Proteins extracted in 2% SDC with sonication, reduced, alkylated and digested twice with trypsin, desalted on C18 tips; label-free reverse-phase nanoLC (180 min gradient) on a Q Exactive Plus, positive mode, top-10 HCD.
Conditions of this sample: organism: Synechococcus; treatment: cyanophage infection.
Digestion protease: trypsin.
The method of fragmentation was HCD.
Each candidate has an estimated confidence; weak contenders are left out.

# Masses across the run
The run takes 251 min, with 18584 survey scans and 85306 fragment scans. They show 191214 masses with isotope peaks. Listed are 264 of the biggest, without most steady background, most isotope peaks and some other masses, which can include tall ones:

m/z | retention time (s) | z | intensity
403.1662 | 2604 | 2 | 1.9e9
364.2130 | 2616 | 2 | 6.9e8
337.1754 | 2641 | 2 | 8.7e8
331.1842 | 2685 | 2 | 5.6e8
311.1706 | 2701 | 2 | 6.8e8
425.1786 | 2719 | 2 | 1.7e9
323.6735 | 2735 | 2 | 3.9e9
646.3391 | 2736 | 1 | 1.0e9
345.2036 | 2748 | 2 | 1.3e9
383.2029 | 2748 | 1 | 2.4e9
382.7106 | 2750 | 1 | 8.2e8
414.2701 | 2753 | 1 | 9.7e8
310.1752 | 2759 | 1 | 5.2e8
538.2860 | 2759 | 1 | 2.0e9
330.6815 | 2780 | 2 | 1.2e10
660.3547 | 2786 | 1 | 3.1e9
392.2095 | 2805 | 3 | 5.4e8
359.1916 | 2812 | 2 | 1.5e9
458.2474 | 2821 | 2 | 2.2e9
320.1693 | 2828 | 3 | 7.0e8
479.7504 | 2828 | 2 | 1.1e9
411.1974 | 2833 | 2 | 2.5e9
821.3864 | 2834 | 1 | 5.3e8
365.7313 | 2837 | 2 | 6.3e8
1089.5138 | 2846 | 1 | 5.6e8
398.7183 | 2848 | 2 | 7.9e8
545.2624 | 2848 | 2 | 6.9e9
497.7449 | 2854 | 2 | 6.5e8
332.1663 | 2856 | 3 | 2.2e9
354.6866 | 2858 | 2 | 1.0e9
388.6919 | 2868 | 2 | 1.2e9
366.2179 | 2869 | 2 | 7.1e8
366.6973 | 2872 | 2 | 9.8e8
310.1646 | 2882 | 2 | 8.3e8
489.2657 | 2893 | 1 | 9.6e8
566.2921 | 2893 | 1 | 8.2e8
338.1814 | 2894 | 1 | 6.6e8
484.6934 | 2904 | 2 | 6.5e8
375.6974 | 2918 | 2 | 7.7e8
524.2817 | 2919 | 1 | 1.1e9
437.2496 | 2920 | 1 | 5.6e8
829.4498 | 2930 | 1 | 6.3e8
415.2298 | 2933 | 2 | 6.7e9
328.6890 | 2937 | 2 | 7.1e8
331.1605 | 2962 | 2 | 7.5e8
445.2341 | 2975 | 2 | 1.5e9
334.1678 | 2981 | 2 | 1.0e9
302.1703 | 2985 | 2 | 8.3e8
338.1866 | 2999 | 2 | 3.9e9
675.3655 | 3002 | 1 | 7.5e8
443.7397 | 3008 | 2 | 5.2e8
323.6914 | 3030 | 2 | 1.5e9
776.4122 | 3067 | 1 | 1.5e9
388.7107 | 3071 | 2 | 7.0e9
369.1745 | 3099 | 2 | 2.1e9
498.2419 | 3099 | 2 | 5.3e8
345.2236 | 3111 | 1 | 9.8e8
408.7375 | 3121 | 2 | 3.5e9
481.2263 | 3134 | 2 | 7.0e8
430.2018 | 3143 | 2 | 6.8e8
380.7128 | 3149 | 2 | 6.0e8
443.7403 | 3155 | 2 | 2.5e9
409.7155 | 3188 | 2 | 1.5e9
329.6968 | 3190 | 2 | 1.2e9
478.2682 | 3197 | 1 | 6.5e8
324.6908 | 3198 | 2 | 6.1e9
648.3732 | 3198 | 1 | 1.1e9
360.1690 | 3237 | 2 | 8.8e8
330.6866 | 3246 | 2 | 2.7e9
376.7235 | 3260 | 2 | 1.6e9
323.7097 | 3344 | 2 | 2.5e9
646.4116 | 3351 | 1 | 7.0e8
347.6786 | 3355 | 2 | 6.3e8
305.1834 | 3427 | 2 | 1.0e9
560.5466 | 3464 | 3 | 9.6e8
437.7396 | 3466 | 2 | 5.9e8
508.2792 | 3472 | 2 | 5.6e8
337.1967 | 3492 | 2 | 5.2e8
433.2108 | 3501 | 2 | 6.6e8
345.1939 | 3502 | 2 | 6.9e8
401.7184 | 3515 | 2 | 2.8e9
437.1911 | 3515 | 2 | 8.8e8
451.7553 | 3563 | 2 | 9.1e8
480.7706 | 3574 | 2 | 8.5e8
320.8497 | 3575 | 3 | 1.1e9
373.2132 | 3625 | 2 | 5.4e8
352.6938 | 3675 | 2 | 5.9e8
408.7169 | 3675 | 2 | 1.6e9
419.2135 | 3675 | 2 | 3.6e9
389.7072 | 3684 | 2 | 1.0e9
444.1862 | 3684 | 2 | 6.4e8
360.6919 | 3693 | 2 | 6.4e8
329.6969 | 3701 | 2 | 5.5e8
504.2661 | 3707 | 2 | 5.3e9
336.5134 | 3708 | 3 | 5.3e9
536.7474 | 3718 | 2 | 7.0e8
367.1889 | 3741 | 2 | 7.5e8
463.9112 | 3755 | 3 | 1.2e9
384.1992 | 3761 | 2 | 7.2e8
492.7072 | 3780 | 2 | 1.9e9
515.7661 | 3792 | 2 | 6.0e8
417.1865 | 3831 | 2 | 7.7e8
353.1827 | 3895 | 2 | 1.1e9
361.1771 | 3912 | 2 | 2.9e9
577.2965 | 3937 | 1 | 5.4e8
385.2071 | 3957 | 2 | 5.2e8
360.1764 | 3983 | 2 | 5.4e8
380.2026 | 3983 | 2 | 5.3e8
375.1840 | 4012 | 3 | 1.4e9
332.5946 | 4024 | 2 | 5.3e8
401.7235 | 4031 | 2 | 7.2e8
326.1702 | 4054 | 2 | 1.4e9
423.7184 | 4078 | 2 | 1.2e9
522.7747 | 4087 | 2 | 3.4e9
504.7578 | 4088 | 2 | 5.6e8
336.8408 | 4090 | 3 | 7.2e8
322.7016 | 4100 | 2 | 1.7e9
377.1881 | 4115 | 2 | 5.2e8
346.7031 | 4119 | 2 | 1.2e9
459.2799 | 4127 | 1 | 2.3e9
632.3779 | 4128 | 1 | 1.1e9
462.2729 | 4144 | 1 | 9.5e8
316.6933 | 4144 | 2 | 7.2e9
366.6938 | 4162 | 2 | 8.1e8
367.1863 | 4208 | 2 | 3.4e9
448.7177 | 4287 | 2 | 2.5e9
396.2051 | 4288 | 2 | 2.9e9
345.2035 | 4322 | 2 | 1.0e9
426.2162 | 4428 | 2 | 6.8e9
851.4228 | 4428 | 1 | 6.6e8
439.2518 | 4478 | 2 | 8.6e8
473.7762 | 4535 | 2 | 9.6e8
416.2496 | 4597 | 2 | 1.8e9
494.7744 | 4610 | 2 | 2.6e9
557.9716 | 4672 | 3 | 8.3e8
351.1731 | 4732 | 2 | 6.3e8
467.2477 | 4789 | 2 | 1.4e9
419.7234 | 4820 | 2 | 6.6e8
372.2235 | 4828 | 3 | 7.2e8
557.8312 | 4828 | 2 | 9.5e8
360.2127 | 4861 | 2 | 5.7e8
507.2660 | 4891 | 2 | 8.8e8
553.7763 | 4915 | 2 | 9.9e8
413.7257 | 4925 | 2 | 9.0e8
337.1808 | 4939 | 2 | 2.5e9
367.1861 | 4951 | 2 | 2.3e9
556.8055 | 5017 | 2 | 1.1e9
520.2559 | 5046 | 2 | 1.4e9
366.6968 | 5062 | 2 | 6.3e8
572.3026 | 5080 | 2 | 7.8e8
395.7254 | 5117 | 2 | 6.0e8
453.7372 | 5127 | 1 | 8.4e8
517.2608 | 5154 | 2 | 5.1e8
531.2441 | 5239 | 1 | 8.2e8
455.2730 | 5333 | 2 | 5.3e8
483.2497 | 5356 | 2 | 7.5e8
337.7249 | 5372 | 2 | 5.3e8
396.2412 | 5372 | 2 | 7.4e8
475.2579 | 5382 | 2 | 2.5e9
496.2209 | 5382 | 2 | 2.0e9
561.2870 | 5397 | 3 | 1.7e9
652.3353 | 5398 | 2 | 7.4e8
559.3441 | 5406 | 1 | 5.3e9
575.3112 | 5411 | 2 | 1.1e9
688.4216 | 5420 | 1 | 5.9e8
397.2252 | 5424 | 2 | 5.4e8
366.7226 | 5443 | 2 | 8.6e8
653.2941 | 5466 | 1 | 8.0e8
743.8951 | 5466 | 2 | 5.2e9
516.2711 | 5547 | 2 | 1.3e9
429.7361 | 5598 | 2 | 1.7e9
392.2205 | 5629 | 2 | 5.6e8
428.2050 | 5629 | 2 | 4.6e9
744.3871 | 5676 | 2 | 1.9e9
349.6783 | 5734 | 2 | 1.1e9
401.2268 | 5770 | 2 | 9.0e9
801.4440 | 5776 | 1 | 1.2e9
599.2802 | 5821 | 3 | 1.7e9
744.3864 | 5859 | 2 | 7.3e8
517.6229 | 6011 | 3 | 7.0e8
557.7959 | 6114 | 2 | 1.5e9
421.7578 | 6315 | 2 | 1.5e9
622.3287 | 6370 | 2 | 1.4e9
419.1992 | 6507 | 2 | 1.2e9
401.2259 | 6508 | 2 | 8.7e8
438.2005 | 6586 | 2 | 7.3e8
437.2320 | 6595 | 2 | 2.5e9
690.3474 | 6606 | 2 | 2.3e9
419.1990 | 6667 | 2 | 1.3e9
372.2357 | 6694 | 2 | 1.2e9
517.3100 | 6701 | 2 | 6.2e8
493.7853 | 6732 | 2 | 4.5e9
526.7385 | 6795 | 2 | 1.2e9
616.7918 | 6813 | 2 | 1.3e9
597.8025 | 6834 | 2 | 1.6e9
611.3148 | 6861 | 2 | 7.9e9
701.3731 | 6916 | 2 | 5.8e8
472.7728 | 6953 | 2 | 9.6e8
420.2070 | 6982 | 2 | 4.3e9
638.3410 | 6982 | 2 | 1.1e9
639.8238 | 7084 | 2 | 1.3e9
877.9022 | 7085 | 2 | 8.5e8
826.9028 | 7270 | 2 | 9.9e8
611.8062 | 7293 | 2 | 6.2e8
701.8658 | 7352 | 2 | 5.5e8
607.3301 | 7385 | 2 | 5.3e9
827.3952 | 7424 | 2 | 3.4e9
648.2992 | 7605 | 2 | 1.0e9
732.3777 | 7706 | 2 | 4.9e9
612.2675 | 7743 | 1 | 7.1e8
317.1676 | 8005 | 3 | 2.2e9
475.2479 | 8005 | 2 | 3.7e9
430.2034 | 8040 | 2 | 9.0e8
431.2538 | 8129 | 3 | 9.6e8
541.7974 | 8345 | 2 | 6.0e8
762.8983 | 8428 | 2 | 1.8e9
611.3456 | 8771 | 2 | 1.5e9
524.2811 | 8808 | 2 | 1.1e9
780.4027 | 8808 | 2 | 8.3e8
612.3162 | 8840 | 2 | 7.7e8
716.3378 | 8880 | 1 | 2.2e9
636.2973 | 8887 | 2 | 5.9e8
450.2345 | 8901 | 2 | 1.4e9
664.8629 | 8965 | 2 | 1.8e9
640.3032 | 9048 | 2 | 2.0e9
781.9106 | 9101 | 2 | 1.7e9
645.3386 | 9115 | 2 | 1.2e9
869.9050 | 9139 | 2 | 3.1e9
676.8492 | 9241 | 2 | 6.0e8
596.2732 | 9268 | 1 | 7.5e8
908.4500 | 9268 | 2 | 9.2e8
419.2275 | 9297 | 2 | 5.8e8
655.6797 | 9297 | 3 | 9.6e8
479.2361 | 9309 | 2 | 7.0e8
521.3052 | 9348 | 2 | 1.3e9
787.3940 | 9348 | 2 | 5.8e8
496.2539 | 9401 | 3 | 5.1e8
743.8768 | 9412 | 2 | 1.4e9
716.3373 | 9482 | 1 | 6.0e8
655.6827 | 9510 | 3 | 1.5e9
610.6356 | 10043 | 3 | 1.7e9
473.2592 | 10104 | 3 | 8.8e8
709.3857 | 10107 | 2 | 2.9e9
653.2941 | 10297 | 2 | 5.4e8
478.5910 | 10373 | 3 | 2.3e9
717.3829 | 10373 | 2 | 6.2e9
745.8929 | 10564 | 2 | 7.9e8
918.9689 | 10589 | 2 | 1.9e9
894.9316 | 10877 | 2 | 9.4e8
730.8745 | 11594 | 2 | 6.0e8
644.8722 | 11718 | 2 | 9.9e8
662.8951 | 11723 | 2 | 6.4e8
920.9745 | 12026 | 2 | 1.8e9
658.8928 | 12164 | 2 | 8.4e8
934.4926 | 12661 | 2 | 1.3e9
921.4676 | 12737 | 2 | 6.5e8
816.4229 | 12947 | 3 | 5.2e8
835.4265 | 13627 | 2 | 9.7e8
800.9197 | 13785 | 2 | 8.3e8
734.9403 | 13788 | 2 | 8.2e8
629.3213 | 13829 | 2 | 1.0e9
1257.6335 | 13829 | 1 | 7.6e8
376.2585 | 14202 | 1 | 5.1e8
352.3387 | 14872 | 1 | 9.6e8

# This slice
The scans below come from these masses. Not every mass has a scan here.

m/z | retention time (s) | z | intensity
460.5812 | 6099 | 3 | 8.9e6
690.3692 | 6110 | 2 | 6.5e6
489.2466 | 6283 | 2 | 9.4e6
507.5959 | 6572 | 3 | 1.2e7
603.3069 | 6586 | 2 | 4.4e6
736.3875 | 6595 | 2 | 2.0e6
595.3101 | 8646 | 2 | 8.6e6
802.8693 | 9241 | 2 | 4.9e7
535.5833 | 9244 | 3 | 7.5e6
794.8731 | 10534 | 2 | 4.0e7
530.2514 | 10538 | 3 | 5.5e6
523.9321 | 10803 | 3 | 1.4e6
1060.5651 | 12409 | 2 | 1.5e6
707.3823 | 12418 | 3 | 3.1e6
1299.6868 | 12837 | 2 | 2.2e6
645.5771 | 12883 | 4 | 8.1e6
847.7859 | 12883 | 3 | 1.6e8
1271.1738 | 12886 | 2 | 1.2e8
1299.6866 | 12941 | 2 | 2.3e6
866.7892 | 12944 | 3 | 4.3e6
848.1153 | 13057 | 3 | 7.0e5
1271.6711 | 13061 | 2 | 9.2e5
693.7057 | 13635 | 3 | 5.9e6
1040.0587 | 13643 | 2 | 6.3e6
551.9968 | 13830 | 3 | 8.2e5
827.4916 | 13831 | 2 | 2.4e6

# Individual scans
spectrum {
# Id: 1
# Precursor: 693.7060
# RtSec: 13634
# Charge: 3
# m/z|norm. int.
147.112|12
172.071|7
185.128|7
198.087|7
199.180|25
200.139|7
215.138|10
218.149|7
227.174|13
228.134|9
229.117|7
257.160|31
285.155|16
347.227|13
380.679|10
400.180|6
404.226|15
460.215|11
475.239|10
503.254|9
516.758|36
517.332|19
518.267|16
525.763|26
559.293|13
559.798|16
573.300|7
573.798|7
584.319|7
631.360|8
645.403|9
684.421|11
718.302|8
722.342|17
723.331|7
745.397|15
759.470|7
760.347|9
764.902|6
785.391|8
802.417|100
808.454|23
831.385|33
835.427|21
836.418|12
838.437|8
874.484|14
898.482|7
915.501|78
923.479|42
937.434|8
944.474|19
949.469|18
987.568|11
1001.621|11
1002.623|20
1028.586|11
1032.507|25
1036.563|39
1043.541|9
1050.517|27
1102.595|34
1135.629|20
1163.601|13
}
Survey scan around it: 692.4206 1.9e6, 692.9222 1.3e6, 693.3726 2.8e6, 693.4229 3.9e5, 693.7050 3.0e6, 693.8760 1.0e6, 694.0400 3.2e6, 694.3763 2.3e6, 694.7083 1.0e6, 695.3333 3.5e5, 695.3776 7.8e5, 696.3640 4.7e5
Peak annotations:
- y1, 147.11
- y3, 347.23
- y5, 517.33
- y7, 808.45
- y8, 923.48
- y9, 1036.56
- y10, 1135.63
- b2, 227.17
- b7, 760.35
- b8, 831.39
- b9, 944.47
- b10, 1043.54
- a2, 199.18
Call: LLGEAEM[Oxidation]ALVLDYQGLSIK (prob. 0.99)

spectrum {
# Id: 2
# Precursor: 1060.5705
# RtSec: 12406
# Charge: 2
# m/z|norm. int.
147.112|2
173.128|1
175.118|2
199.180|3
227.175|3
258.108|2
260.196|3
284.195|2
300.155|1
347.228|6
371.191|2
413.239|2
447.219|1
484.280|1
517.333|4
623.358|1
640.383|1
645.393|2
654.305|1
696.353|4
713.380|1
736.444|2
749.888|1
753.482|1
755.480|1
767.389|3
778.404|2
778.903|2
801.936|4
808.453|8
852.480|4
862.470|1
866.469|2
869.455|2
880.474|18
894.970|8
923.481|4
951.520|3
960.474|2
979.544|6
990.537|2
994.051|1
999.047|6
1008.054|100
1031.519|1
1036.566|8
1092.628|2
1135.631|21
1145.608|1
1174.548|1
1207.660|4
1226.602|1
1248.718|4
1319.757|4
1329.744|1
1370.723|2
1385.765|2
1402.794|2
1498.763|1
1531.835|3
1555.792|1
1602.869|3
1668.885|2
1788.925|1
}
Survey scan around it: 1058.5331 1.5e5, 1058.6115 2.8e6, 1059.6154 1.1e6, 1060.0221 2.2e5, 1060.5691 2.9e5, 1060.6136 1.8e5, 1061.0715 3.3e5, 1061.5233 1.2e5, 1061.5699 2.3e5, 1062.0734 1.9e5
Peak annotations: no assignments
Call: no peptide assigned

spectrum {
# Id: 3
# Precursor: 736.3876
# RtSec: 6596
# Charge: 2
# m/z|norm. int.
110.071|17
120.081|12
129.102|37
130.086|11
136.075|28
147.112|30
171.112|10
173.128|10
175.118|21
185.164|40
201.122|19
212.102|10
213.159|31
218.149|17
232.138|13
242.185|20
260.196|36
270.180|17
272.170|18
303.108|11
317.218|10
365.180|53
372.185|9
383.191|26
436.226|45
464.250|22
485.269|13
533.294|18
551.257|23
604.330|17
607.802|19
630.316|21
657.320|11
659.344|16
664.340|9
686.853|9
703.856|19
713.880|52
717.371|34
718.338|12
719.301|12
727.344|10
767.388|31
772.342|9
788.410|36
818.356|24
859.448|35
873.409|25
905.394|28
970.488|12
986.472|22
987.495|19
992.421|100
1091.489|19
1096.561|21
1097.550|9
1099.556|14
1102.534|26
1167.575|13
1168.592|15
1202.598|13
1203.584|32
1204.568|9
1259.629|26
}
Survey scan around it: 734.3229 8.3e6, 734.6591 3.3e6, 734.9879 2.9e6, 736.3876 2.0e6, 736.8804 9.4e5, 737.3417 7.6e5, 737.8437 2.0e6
Peak annotations:
- y1, 147.11
- y2, 260.20
- y5, 533.29
- y6, 604.33
- y7, 767.39
- y9, 1096.56
- y10, 1259.63
- y10²⁺, 630.32
- y11²⁺, 686.85
- b2, 213.16
- b9, 1097.55
- y1-H2O, 129.10
- y1-NH3, 130.09
- y2-H2O, 242.19
- a2, 185.16
- imm Y, 136.08
Call: VLYSK[Glutaryl]YAGTDIK (prob. 0.80); or anything else (prob. 0.20)

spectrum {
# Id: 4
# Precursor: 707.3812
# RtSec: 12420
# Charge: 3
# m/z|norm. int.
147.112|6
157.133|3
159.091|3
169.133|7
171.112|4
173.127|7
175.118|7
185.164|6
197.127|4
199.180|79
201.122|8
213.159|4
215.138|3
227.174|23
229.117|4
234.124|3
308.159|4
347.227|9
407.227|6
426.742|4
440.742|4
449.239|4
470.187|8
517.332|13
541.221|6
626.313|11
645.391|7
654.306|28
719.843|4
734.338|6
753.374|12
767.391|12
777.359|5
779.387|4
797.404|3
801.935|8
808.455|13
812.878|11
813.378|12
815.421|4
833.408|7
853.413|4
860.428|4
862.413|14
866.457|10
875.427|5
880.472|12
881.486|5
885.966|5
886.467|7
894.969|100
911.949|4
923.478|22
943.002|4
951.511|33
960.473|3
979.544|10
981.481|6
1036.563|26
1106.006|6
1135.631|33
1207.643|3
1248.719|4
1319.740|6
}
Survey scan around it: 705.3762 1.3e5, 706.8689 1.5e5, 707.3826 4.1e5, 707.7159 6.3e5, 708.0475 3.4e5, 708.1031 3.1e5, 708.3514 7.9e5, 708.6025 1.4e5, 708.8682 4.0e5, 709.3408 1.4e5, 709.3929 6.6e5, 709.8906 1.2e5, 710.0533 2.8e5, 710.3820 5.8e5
Peak annotations:
- y1, 147.11
- y3, 347.23
- y5, 517.33
- y6, 645.39
- y7, 808.46
- y8, 923.48
- y9, 1036.56
- y10, 1135.63
- y11, 1248.72
- y12, 1319.74
- b2, 227.17
- a2, 199.18
Call: LLGEAE[Carbamidomethyl]MALVLDYQGLSIK (prob. 0.20); or LLGE[Carbamidomethyl]AEMALVLDYQGLSIK (prob. 0.20); or [Carbamidomethyl]-LLGEAEMALVLDYQGLSIK (prob. 0.15); or LLGEAEM[Carbamidomethyl]ALVLDYQGLSIK (prob. 0.15); or anything else (prob. 0.30)
Positional isomers that this scan does not fully resolve.

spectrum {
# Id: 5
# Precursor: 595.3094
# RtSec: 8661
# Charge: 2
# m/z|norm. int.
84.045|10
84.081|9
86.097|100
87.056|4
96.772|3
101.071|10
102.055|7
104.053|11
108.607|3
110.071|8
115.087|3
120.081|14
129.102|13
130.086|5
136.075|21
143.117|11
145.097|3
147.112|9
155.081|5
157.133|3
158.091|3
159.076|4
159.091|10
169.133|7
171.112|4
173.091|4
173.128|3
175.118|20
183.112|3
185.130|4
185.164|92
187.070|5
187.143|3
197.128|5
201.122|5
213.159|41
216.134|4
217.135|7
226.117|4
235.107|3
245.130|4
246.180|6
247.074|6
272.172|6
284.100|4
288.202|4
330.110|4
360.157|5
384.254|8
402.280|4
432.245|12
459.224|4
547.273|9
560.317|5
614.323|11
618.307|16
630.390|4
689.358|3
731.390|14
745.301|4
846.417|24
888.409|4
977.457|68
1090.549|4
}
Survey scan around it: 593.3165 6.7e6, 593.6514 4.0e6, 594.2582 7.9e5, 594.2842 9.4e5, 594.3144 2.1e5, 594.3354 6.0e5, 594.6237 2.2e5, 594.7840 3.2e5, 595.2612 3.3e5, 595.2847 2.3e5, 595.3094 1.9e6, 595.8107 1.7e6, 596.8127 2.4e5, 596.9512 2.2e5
Peak annotations:
- y1, 147.11
- y2, 246.18
- y4, 432.25
- y5, 547.27
- y6, 618.31
- y7, 731.39
- y8, 846.42
- y9, 977.46
- y10, 1090.55
- b2, 213.16
- b4, 459.22
- y1-H2O, 129.10
- y1-NH3, 130.09
- a2, 185.16
- internal LA-CO, 157.13
- internal AD-CO, 159.08
- internal LA, 185.13
- internal AD, 187.07
- internal IM-CO, 217.14
- internal IM, 245.13
- internal MD, 247.07
- internal IMD, 360.16
- imm E-H2O, 84.05
- imm K-NH3, 84.08
- imm L/I, 86.10
- imm E, 102.06
- imm M, 104.05
Call: VIMDLADGEVK (prob. 0.99)

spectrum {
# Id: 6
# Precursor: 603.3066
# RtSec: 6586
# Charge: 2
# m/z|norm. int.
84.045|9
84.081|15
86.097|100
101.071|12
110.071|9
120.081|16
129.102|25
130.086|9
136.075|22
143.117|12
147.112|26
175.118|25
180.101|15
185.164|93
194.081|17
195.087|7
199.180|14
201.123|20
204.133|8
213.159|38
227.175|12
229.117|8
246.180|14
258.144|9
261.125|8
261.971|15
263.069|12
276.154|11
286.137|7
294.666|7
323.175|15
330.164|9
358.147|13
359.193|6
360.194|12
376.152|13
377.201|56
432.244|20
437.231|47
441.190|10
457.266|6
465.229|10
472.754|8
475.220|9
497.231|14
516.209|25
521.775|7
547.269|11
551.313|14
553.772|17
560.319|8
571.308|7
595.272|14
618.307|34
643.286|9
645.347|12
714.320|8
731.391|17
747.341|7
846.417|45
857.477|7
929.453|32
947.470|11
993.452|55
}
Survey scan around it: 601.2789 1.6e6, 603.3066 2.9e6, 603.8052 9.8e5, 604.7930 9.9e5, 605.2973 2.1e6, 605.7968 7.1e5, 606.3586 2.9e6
Against scan 5, this peptide measures about 15.99 Da heavier. Recurring here: scan 5's b2, y1, y2, y4, y5, y6, y7 and y8. Shifted by that mass: scan 5's b4 to 475.22, y9 to 993.45.
Peak annotations:
- y1, 147.11
- y2, 246.18
- y4, 432.24
- y5, 547.27
- y6, 618.31
- y7, 731.39
- y8, 846.42
- y9, 993.45
- y9²⁺, 497.23
- y10²⁺, 553.77
- b2, 213.16
- b3, 360.19
- b4, 475.22
- y1-H2O, 129.10
- y1-NH3, 130.09
- y9-CH4SO, 929.45
- y9-CH4SO²⁺, 465.23
- y10-CH4SO²⁺, 521.78
- a2, 185.16
- precursor-CH4SO²⁺, 571.31
- internal DL-CO, 201.12
- internal DL, 229.12
- internal IM[Oxidation], 261.13
- internal M[Oxidation]D, 263.07
- internal GEV, 286.14
- internal IM[Oxidation]D, 376.15
- imm E-H2O, 84.05
- imm K-NH3, 84.08
- imm L/I, 86.10
Call: VIM[Oxidation]DLADGEVK (prob. 0.99)

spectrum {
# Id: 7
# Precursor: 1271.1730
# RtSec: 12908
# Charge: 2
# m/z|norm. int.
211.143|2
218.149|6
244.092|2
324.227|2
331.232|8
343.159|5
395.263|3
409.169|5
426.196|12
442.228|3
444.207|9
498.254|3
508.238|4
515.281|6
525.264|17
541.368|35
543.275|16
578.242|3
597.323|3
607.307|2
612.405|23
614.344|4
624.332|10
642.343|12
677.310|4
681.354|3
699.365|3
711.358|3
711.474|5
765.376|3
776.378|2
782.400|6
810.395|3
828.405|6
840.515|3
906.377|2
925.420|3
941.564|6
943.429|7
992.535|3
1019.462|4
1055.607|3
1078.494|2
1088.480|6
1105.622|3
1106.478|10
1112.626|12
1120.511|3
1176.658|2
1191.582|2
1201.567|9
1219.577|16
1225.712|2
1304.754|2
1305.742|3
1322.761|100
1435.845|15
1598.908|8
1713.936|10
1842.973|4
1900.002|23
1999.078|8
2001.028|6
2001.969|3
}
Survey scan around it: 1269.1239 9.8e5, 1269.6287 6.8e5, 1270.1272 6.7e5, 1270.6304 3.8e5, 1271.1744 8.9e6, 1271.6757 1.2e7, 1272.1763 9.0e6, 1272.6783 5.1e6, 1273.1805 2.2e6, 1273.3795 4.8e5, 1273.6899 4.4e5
Peak annotations:
- y2, 218.15
- y3, 331.23
- y5, 541.37
- y6, 612.41
- y7, 711.47
- y8, 840.52
- y9, 941.56
- y10, 1055.61
- y11, 1112.63
- y12, 1225.71
- y13, 1322.76
- y14, 1435.85
- y15, 1598.91
- y16, 1713.94
- y17, 1842.97
- y18, 1900.00
- y19, 1999.08
- b5, 444.21
- b6, 543.28
- b7, 642.34
- b8, 699.37
- b9, 828.41
- b10, 943.43
- b12, 1219.58
- y13-H2O, 1304.75
- y13-NH3, 1305.74
- b5-H2O, 426.20
- b6-H2O, 525.26
- b7-H2O, 624.33
- b8-H2O, 681.35
- b9-H2O, 810.40
- b10-H2O, 925.42
- b11-H2O, 1088.48
- b12-H2O, 1201.57
- a6, 515.28
- a7, 614.34
- a12, 1191.58
- internal LP, 211.14
- internal GGE, 244.09
- internal LPL, 324.23
- internal GGEV, 343.16
- internal APII, 395.26
Call: SLGGEVVGEDYLPLGNTEVAPIIAK (prob. 0.99)

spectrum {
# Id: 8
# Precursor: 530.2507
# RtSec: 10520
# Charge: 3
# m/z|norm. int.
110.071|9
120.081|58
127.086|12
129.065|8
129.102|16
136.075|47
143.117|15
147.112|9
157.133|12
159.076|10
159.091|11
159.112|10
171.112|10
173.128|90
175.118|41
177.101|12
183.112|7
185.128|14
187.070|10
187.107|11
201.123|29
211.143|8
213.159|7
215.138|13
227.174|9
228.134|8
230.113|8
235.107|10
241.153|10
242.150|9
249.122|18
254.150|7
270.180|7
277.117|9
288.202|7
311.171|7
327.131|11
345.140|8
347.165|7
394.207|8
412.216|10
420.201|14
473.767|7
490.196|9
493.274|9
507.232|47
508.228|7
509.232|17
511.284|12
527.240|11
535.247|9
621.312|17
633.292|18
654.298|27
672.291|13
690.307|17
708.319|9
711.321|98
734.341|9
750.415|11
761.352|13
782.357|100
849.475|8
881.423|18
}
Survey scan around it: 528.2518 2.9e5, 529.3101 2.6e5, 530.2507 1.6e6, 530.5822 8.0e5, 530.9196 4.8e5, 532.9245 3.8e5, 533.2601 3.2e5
Peak annotations:
- y1, 175.12
- y3, 420.20
- y4, 507.23
- y5, 654.30
- y6, 711.32
- y7, 782.36
- y8, 881.42
- b2, 201.12
- b7, 708.32
- b2-H2O, 183.11
- b6-H2O, 527.24
- b7-H2O, 690.31
- a2, 173.13
- internal AG, 129.07
- internal VA-CO, 143.12
- internal GT, 159.08
- internal VA, 171.11
- internal DA, 187.07
- internal VAG, 228.13
- internal AGT, 230.11
- internal FS, 235.11
- internal DAGT, 345.14
- imm F, 120.08
- imm Y, 136.08
Call: SIDAGTYVAGFSNMR (prob. 0.99)

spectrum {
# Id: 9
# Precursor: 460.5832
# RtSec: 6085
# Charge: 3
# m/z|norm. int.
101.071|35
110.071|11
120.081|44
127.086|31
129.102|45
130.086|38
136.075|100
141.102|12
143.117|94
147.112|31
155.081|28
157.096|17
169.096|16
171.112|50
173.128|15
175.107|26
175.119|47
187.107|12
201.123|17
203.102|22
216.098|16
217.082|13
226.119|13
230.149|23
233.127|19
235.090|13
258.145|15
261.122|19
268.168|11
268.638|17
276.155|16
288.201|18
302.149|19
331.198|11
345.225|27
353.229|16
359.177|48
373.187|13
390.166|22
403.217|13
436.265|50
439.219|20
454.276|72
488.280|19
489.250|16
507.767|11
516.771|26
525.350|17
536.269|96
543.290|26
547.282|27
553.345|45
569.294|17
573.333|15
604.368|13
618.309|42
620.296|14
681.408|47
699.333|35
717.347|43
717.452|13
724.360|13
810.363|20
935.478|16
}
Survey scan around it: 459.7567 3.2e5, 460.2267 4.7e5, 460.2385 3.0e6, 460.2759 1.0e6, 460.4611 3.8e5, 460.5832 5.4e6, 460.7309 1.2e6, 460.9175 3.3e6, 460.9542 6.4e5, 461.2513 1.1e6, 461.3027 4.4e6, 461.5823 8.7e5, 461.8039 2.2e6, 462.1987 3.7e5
Peak annotations:
- y1, 147.11
- y2, 276.16
- y3, 439.22
- y4, 536.27
- y4²⁺, 268.64
- y5, 699.33
- b3, 353.23
- b4, 454.28
- b5, 553.35
- b6, 681.41
- y1-H2O, 129.10
- y1-NH3, 130.09
- y2-H2O, 258.15
- y6-NH3, 810.36
- b4-H2O, 436.27
- b5-H2O²⁺, 268.17
- a5, 525.35
- internal PYE, 390.17
- imm Q, 101.07
- imm Y, 136.08
Call: RPVTVQYPYEK (prob. 0.99)

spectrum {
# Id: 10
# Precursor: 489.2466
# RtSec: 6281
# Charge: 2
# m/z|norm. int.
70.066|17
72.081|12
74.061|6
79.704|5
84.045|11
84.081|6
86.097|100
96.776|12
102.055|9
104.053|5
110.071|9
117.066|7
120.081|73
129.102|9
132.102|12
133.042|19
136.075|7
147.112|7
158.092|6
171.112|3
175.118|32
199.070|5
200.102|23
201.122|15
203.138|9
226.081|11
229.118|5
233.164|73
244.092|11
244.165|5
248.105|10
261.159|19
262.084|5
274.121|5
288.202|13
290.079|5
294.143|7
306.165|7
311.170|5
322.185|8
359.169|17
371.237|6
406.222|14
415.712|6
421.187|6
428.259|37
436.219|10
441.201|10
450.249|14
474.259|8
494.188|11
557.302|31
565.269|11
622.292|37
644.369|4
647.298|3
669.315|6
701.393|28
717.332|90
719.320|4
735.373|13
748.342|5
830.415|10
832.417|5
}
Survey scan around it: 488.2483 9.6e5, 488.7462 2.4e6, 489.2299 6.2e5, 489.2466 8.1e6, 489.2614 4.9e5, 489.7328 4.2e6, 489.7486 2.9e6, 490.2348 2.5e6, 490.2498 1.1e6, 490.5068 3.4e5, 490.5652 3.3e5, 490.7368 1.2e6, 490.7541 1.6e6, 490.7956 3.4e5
Peak annotations:
- y1, 175.12
- y3, 371.24
- y4, 428.26
- y5, 557.30
- y6, 717.33
- y6²⁺, 359.17
- y7, 830.42
- y7²⁺, 415.71
- b2, 261.16
- b3, 421.19
- y1-NH3, 158.09
- a2, 233.16
- internal C[Carbamidomethyl]E-CO, 262.08
- internal LC[Carbamidomethyl], 274.12
- internal C[Carbamidomethyl]E, 290.08
- imm P, 70.07
- imm V, 72.08
- imm E-H2O, 84.05
- imm L/I, 86.10
- imm E, 102.06
- imm F, 120.08
- imm C(cam), 133.04
Call: FLC[Carbamidomethyl]EGPVR (prob. 0.99)

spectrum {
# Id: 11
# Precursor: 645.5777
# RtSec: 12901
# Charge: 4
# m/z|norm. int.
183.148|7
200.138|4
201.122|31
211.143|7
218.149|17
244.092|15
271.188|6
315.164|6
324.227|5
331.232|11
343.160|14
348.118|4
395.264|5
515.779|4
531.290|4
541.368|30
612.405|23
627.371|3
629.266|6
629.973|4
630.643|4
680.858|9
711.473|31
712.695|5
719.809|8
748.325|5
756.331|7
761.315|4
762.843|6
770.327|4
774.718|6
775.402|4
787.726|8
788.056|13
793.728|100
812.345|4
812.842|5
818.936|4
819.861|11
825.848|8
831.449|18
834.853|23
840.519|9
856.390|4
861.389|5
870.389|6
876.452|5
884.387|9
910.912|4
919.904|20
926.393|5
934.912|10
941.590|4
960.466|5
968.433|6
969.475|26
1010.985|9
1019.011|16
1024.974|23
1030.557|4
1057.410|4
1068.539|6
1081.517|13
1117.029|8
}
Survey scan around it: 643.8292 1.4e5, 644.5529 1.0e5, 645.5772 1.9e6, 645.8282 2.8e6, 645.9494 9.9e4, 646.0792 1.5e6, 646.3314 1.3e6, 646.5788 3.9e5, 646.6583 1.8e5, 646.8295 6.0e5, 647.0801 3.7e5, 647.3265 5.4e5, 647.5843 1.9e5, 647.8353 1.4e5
Peak annotations: no assignments
Call: none found

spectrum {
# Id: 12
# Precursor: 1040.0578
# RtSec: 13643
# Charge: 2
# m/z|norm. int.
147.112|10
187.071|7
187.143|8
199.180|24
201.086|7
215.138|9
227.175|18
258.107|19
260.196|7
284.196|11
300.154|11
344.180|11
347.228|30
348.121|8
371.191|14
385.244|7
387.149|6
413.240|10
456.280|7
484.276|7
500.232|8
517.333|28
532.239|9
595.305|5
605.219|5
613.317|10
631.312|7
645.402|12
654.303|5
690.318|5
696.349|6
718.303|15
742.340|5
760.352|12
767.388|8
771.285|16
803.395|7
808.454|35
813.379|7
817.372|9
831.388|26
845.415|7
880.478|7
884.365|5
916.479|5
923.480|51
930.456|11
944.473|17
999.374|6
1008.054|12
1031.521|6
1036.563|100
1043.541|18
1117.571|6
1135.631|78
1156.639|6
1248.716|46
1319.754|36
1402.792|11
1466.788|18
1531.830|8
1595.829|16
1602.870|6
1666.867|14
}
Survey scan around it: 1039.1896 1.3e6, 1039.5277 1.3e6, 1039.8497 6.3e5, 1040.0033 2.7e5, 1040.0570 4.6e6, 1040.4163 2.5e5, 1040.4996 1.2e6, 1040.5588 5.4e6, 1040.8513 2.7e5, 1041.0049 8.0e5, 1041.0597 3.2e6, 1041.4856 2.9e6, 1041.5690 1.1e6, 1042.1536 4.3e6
The same neutral mass as scan 1, at another charge and at about the same time. Shared peaks include scan 1's b10, y1, y3, y5, y7, y8, y9 and y10.
Peak annotations:
- y1, 147.11
- y2, 260.20
- y3, 347.23
- y5, 517.33
- y7, 808.45
- y8, 923.48
- y9, 1036.56
- y10, 1135.63
- y11, 1248.72
- y12, 1319.75
- y13, 1466.79
- y14, 1595.83
- y15, 1666.87
- b2, 227.18
- b3, 284.20
- b4, 413.24
- b5, 484.28
- b6, 613.32
- b7, 760.35
- b8, 831.39
- b9, 944.47
- b10, 1043.54
- y13-CH4SO, 1402.79
- y14-CH4SO, 1531.83
- y15-CH4SO, 1602.87
- b6-H2O, 595.31
- b7-CH4SO, 696.35
- b7-H2O, 742.34
- b8-CH4SO, 767.39
- b8-H2O, 813.38
- b9-CH4SO, 880.48
- a2, 199.18
- a4, 385.24
- a5, 456.28
- a8, 803.40
- a9, 916.48
- precursor-CH4SO²⁺, 1008.05
- internal GE, 187.07
- internal EA, 201.09
- internal GEA, 258.11
- internal LGE, 300.15
- internal AEM[Oxidation], 348.12
- internal LGEA, 371.19
- internal GEAE, 387.15
Call: LLGEAEM[Oxidation]ALVLDYQGLSIK (prob. 0.99)

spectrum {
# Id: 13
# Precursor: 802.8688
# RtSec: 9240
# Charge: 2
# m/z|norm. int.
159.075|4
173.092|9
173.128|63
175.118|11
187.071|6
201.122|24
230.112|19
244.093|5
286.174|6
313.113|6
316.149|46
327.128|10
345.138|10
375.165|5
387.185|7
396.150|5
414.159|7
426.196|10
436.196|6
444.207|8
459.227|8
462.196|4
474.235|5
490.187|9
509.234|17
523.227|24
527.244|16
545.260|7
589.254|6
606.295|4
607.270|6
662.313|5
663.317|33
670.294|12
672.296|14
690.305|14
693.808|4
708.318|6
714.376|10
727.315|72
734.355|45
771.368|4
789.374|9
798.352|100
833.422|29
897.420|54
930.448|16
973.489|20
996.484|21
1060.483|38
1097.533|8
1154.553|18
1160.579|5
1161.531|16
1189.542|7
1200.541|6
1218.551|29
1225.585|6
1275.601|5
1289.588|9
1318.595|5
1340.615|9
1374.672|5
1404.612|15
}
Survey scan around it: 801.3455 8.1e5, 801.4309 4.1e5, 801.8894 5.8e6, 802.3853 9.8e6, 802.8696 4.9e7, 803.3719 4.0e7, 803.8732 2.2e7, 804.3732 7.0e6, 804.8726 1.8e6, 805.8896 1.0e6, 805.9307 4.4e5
Against scan 8, the neutral mass is about 15.99 Da heavier. Shared peaks include that scan's b2, b7 and y1. Shifted by that mass: scan 8's y3 to 436.20, y4 to 523.23, y5 to 670.29, y6 to 727.32, y7 to 798.35.
Peak annotations:
- y1, 175.12
- y3, 436.20
- y4, 523.23
- y5, 670.29
- y6, 727.32
- y7, 798.35
- y8, 897.42
- y9, 1060.48
- y10, 1161.53
- y11, 1218.55
- y12, 1289.59
- y13, 1404.61
- b2, 201.12
- b3, 316.15
- b4, 387.19
- b5, 444.21
- b6, 545.26
- b7, 708.32
- y4-CH4SO, 459.23
- y5-CH4SO, 606.30
- y6-CH4SO, 663.32
- y7-CH4SO, 734.36
- y8-CH4SO, 833.42
- y9-CH4SO, 996.48
- y10-CH4SO, 1097.53
- y11-CH4SO, 1154.55
- y11-H2O, 1200.54
- y12-CH4SO, 1225.59
- y13-CH4SO, 1340.62
- y13-H2O²⁺, 693.81
- b5-H2O, 426.20
- b6-H2O, 527.24
- b7-H2O, 690.31
- b8-H2O, 789.37
- a2, 173.13
- internal GT, 159.08
- internal DA, 187.07
- internal AGT, 230.11
- internal DAG, 244.09
- internal DAGT, 345.14
Call: SIDAGTYVAGFSNM[Oxidation]R (prob. 0.99)

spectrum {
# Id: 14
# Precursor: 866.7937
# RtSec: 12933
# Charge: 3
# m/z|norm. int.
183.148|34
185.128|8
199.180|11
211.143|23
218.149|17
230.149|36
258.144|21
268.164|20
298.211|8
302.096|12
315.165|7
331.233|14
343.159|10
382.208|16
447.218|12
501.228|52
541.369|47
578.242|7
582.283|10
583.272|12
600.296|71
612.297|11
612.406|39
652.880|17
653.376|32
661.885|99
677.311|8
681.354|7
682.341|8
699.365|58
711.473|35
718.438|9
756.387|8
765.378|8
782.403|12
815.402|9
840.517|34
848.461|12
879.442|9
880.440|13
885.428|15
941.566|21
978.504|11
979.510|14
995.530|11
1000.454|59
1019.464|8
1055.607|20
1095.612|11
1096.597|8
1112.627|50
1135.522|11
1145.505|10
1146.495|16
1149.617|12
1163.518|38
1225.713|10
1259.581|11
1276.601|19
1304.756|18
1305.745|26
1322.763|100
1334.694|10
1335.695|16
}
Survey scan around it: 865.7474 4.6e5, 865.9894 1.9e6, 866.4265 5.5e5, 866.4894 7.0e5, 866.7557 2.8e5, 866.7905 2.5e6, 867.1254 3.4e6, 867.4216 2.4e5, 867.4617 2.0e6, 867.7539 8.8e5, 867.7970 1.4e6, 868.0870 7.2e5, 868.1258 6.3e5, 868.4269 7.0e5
Peak annotations:
- y2, 218.15
- y3, 331.23
- y5, 541.37
- y6, 612.41
- y7, 711.47
- y8, 840.52
- y9, 941.57
- y10, 1055.61
- y11, 1112.63
- y12, 1225.71
- y13, 1322.76
- y13²⁺, 661.89
- b2, 258.14
- b3, 315.17
- b5, 501.23
- b6, 600.30
- b7, 699.37
- b8, 756.39
- b9, 885.43
- b10, 1000.45
- b11, 1163.52
- b12, 1276.60
- y13-H2O, 1304.76
- y13-NH3, 1305.75
- y13-H2O²⁺, 652.88
- y13-NH3²⁺, 653.38
- y16-H2O²⁺, 848.46
- b6-H2O, 582.28
- b7-H2O, 681.35
- b11-H2O, 1145.51
- a2, 230.15
- a11, 1135.52
- internal LP-CO, 183.15
- internal IA, 185.13
- internal LP, 211.14
- internal PLG, 268.16
- internal IIA, 298.21
- internal GED, 302.10
- internal GGEV, 343.16
- internal PLGN, 382.21
- internal PLGNTE, 612.30
Call: [Carbamidomethyl]-SLGGEVVGEDYLPLGNTEVAPIIAK (prob. 0.40); or SLGGE[Carbamidomethyl]VVGEDYLPLGNTEVAPIIAK (prob. 0.20); or anything else (prob. 0.40)
Positional isomers that this scan does not fully resolve.

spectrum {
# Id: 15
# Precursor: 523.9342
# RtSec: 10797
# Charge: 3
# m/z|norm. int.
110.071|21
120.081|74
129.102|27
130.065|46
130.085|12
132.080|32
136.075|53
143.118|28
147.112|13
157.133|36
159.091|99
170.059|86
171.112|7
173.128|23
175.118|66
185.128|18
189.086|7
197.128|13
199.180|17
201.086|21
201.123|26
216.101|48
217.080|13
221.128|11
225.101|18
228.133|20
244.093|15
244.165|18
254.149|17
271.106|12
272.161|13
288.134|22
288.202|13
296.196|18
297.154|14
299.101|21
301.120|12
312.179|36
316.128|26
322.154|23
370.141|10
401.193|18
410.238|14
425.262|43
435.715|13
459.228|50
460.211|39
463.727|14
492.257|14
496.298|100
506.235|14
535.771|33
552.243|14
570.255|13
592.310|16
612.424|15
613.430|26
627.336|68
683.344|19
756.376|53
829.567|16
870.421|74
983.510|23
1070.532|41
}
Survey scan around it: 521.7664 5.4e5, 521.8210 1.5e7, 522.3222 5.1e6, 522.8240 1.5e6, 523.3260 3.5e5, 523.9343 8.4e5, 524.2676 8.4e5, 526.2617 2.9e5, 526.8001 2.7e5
Peak annotations:
- y1, 175.12
- y2, 312.18
- y3, 425.26
- y4, 496.30
- y5, 627.34
- y6, 756.38
- y7, 870.42
- y7²⁺, 435.72
- y8, 983.51
- y8²⁺, 492.26
- y9, 1070.53
- y9²⁺, 535.77
- y10²⁺, 592.31
- b2, 316.13
- y12-H2O²⁺, 683.34
- a2, 288.13
- internal AL-CO, 157.13
- internal LS-CO, 173.13
- internal AL, 185.13
- internal EA, 201.09
- internal LS, 201.12
- internal LN, 228.13
- internal NE, 244.09
- internal ALS-H2O, 254.15
- internal ALS, 272.16
- imm H, 110.07
- imm W, 159.09
Call: WEALSLNEMALHR (prob. 0.99)

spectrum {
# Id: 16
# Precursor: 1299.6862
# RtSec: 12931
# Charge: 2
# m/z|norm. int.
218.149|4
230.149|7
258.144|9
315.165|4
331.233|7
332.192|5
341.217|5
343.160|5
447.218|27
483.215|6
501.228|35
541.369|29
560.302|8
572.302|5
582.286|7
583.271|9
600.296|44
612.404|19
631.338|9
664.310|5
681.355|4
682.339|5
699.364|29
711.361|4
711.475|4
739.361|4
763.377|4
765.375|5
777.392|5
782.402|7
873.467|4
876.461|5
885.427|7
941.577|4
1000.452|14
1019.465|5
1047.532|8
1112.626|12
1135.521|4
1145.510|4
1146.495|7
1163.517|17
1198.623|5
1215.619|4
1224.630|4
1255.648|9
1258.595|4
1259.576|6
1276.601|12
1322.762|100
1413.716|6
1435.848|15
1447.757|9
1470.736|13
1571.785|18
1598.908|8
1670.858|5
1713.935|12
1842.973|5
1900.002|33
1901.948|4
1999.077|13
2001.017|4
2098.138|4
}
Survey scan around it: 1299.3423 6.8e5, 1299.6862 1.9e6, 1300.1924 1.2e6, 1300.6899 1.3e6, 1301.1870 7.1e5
Peak annotations:
- y2, 218.15
- y3, 331.23
- y5, 541.37
- y6, 612.40
- y7, 711.48
- y11, 1112.63
- y13, 1322.76
- y14, 1435.85
- y15, 1598.91
- y16, 1713.94
- y17, 1842.97
- y18, 1900.00
- y19, 1999.08
- y20, 2098.14
- b3, 258.14
- b4, 315.17
- b5, 501.23
- b6, 600.30
- b7, 699.36
- b9, 885.43
- b10, 1000.45
- b11, 1163.52
- b12, 1276.60
- b5-H2O, 483.22
- b6-H2O, 582.29
- b7-H2O, 681.36
- b11-H2O, 1145.51
- b12-H2O, 1258.60
- a3, 230.15
- a6, 572.30
- a11, 1135.52
- internal GE[Carbamidomethyl]V, 343.16
Call: SLGGE[Carbamidomethyl]VVGEDYLPLGNTEVAPIIAK (prob. 0.35); or [Carbamidomethyl]-SLGGEVVGEDYLPLGNTEVAPIIAK (prob. 0.30); or anything else (prob. 0.35)
Positional isomers that this scan does not fully resolve.

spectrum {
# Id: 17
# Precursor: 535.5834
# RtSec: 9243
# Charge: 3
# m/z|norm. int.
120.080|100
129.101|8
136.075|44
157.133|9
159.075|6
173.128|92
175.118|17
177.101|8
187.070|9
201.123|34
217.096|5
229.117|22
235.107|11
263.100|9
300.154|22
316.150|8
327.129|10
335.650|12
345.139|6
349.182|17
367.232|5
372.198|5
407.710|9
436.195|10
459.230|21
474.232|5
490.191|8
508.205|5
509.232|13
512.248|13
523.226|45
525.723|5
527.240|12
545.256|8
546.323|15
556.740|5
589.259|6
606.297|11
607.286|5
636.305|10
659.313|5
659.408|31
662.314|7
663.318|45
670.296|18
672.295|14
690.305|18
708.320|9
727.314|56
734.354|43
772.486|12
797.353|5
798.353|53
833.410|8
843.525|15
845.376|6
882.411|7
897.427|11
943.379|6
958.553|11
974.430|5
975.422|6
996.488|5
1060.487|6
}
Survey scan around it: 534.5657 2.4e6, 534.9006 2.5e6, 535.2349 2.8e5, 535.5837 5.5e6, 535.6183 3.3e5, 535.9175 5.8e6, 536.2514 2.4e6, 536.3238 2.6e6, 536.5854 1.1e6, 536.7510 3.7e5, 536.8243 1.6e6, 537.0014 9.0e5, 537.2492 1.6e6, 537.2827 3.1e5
The same neutral mass as scan 13, at another charge and at about the same time. Shared peaks include that scan's y1, y3, y4, y5, y6, y7, y8 and y9.
Peak annotations:
- y1, 175.12
- y3, 436.20
- y4, 523.23
- y5, 670.30
- y5²⁺, 335.65
- y6, 727.31
- y7, 798.35
- y8, 897.43
- y9, 1060.49
- b2, 201.12
- b3, 316.15
- b6, 545.26
- b7, 708.32
- y3-CH4SO, 372.20
- y4-CH4SO, 459.23
- y5-CH4SO, 606.30
- y6-CH4SO, 663.32
- y7-CH4SO, 734.35
- y9-CH4SO, 996.49
- b6-H2O, 527.24
- b7-H2O, 690.31
- a2, 173.13
- internal GT, 159.08
- internal DA, 187.07
- internal FS-H2O, 217.10
- internal ID, 229.12
- internal FS, 235.11
- internal IDA, 300.15
- internal DAGT, 345.14
- imm F, 120.08
- imm Y, 136.08
Call: SIDAGTYVAGFSNM[Oxidation]R (prob. 0.99)

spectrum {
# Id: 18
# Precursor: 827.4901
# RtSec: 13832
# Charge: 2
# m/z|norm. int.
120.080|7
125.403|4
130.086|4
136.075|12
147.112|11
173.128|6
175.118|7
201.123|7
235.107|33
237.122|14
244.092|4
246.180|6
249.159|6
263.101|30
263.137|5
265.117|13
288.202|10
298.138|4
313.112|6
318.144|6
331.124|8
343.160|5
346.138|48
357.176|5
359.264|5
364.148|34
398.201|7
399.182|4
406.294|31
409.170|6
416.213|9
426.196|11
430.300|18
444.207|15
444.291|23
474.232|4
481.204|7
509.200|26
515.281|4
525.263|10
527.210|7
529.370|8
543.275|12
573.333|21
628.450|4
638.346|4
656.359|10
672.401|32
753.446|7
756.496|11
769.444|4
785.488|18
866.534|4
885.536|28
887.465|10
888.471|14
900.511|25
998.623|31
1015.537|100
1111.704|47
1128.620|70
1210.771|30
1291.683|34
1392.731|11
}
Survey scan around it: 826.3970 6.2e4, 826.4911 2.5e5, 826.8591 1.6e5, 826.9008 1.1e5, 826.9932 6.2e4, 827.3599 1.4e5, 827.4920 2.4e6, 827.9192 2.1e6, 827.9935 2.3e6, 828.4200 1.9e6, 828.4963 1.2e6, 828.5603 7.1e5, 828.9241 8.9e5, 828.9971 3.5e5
Peak annotations:
- y1, 147.11
- y2, 246.18
- y3, 359.26
- y4, 430.30
- y5, 529.37
- y7, 756.50
- y8, 885.54
- y9, 998.62
- y10, 1111.70
- y11, 1210.77
- b3, 244.09
- b4, 331.12
- b5, 444.21
- b6, 543.28
- b7, 656.36
- b8, 769.44
- y1-NH3, 130.09
- b4-H2O, 313.11
- b5-H2O, 426.20
- b6-H2O, 525.26
- b7-H2O, 638.35
- a5, 416.21
- a6, 515.28
- internal EQV, 357.18
Call: GADSLVLLEQVVALVK (prob. 0.99)
Likely co-fragmented peptide: DFTYIDDIVEGVLR, charge 2, m/z 827.92; its peaks: y1 175.12, b2 263.10, y2 288.20, b3 364.15, y4 444.29, b4 527.21, y5 573.33, y6 672.40, y7 785.49, y8 900.51, y9 1015.54, y10 1128.62, y11 1291.68, y12 1392.73

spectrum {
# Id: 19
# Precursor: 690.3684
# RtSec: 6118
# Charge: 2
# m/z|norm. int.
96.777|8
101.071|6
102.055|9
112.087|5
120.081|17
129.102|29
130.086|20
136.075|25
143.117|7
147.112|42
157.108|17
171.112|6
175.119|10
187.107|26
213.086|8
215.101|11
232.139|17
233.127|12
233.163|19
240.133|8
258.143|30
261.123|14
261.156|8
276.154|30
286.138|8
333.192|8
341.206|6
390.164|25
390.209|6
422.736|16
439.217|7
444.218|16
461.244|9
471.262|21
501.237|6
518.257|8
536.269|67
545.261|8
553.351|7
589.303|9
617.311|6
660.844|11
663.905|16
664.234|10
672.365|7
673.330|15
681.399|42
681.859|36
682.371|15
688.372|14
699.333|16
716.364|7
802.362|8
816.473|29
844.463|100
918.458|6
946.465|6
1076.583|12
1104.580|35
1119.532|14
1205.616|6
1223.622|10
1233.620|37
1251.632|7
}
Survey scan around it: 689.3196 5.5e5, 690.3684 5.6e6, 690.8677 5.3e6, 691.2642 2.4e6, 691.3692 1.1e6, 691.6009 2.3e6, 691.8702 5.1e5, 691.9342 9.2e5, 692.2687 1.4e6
Same neutral mass as scan 9, in a different charge state. The peaks in common include scan 9's b6, y1, y2, y3, y4 and y5.
Peak annotations:
- y1, 147.11
- y2, 276.15
- y3, 439.22
- y4, 536.27
- y5, 699.33
- y10, 1223.62
- b6, 681.40
- b6²⁺, 341.21
- b7, 844.46
- b7²⁺, 422.74
- b8²⁺, 471.26
- b9, 1104.58
- b10, 1233.62
- b10²⁺, 617.31
- y1-H2O, 129.10
- y1-NH3, 130.09
- y2-H2O, 258.14
- y4-H2O, 518.26
- y10-H2O, 1205.62
- a7, 816.47
- a9, 1076.58
- precursor-NH3²⁺, 681.86
- internal YP-CO, 233.13
- internal YP, 261.12
- internal PYE, 390.16
- imm Q, 101.07
- imm E, 102.06
- imm R-NH3, 112.09
- imm Y, 136.08
Call: RPVTVQYPYEK (prob. 0.99)
Likely co-fragmented peptide: FLSNTEVQAASGR, charge 2, m/z 690.35; its peaks: y1 175.12, y2 232.14, b2 261.16, y4 390.21, y5 461.24, y6 589.30, y7 688.37, y9 918.46, y11 1119.53

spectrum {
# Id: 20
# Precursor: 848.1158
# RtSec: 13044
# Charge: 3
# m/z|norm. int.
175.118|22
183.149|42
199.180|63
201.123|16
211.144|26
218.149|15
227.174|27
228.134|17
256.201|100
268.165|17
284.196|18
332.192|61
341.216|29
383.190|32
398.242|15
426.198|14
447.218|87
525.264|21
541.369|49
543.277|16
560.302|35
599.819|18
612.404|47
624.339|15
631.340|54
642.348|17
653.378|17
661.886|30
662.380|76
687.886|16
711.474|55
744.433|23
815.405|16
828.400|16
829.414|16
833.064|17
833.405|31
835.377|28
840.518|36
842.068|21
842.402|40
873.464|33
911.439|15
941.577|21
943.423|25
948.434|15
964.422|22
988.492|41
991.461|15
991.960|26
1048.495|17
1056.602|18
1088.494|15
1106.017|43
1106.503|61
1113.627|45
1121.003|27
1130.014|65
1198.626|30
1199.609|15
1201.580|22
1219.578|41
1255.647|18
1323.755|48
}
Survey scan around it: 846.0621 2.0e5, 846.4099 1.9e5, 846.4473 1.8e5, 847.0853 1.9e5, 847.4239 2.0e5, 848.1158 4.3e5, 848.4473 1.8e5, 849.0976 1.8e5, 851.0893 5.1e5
Relative to scan 7, this peptide measures about 0.99 Da heavier. The peaks in common include scan 7's b10, b12, y2, y5, y6, y7, y8 and y9. Shifted by that mass: that scan's y10 to 1056.60, y11 to 1113.63, y13 to 1323.76.
Peak annotations:
- y2, 218.15
- y5, 541.37
- y6, 612.40
- y7, 711.47
- y8, 840.52
- y9, 941.58
- y10, 1056.60
- y11, 1113.63
- y13, 1323.76
- y13²⁺, 662.38
- b2, 201.12
- b6, 543.28
- b7, 642.35
- b9, 828.40
- b10, 943.42
- b11, 1106.50
- b12, 1219.58
- y13-H2O²⁺, 653.38
- b5-H2O, 426.20
- b6-H2O, 525.26
- b7-H2O, 624.34
- b11-H2O, 1088.49
- b12-H2O, 1201.58
- internal LGG, 228.13
- internal PLG, 268.17
- internal PLGN[Deamidated], 383.19
Call: SLGGEVVGEDYLPLGN[Deamidated]TEVAPIIAK (prob. 0.98)

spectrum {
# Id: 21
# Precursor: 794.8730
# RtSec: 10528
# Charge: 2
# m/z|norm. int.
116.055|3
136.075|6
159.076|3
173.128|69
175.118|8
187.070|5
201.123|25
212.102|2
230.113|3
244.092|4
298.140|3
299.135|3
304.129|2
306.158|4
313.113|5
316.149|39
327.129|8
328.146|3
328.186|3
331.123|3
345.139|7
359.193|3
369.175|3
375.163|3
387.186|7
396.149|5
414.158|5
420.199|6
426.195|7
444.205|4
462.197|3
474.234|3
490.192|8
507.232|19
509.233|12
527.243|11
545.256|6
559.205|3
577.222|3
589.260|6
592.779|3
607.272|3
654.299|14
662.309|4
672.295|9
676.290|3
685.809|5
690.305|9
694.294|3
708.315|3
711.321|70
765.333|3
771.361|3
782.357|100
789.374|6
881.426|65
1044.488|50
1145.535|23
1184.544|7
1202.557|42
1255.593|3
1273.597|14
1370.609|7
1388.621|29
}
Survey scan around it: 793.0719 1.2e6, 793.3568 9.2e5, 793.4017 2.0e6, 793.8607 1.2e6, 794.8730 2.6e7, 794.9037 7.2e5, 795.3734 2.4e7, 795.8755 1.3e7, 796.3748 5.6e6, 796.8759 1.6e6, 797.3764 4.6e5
Same neutral mass as scan 8, at another charge and at about the same time. The peaks in common include that scan's b7, y1, y3, y4, y5, y6, y7 and y8.
Peak annotations:
- y1, 175.12
- y2, 306.16
- y3, 420.20
- y4, 507.23
- y5, 654.30
- y6, 711.32
- y7, 782.36
- y8, 881.43
- y9, 1044.49
- y10, 1145.54
- y11, 1202.56
- y12, 1273.60
- y13, 1388.62
- b2, 201.12
- b3, 316.15
- b4, 387.19
- b5, 444.21
- b6, 545.26
- b7, 708.32
- y6-NH3, 694.29
- y7-NH3, 765.33
- y11-H2O, 1184.54
- y11-H2O²⁺, 592.78
- y12-H2O, 1255.59
- y13-H2O, 1370.61
- y13-H2O²⁺, 685.81
- b3-H2O, 298.14
- b4-H2O, 369.18
- b5-H2O, 426.20
- b6-H2O, 527.24
- b7-H2O, 690.31
- b8-H2O, 789.37
- a2, 173.13
- a4, 359.19
- internal GT, 159.08
- internal DA, 187.07
- internal AGT-H2O, 212.10
- internal AGT, 230.11
- internal DAG, 244.09
- internal DAGT, 345.14
- imm Y, 136.08
Call: SIDAGTYVAGFSNMR (prob. 0.99)

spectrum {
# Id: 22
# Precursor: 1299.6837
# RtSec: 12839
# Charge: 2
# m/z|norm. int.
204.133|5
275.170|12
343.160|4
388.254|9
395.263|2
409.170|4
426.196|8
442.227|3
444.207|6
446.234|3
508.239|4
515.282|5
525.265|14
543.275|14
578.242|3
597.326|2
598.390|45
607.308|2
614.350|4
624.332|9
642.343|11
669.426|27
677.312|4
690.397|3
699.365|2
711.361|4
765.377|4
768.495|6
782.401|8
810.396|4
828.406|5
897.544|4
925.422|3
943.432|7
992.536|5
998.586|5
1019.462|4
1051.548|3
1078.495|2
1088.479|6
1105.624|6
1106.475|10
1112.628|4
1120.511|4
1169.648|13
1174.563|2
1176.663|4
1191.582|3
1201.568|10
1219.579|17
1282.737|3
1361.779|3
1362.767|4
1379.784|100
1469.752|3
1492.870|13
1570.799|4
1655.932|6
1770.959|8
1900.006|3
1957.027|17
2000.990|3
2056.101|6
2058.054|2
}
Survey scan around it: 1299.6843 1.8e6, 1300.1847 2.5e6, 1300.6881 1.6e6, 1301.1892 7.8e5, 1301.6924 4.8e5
Peak annotations: no assignments
Call: none found

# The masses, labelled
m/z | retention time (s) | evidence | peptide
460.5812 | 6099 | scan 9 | RPVTVQYPYEK
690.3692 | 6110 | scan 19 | RPVTVQYPYEK
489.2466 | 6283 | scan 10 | FLC[Carbamidomethyl]EGPVR
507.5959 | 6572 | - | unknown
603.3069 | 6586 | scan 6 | VIM[Oxidation]DLADGEVK
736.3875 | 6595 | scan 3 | VLYSK[Glutaryl]YAGTDIK (uncertain)
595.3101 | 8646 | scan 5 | VIMDLADGEVK
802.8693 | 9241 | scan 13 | SIDAGTYVAGFSNM[Oxidation]R
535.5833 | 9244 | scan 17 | SIDAGTYVAGFSNM[Oxidation]R
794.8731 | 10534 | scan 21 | SIDAGTYVAGFSNMR
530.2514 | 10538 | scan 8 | SIDAGTYVAGFSNMR
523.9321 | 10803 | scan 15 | WEALSLNEMALHR
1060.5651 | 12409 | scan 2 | unknown
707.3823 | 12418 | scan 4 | LLGEAE[Carbamidomethyl]MALVLDYQGLSIK (only a guess)
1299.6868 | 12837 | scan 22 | unknown
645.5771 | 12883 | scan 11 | unknown
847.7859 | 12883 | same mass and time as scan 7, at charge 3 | SLGGEVVGEDYLPLGNTEVAPIIAK
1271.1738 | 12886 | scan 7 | SLGGEVVGEDYLPLGNTEVAPIIAK
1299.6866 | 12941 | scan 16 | SLGGE[Carbamidomethyl]VVGEDYLPLGNTEVAPIIAK (only a guess)
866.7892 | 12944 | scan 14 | [Carbamidomethyl]-SLGGEVVGEDYLPLGNTEVAPIIAK (only a guess)
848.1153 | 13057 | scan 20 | SLGGEVVGEDYLPLGN[Deamidated]TEVAPIIAK
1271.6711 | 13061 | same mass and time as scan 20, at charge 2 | SLGGEVVGEDYLPLGN[Deamidated]TEVAPIIAK
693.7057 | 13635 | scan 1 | LLGEAEM[Oxidation]ALVLDYQGLSIK
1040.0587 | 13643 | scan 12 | LLGEAEM[Oxidation]ALVLDYQGLSIK
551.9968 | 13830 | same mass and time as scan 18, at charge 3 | GADSLVLLEQVVALVK
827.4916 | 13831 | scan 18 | GADSLVLLEQVVALVK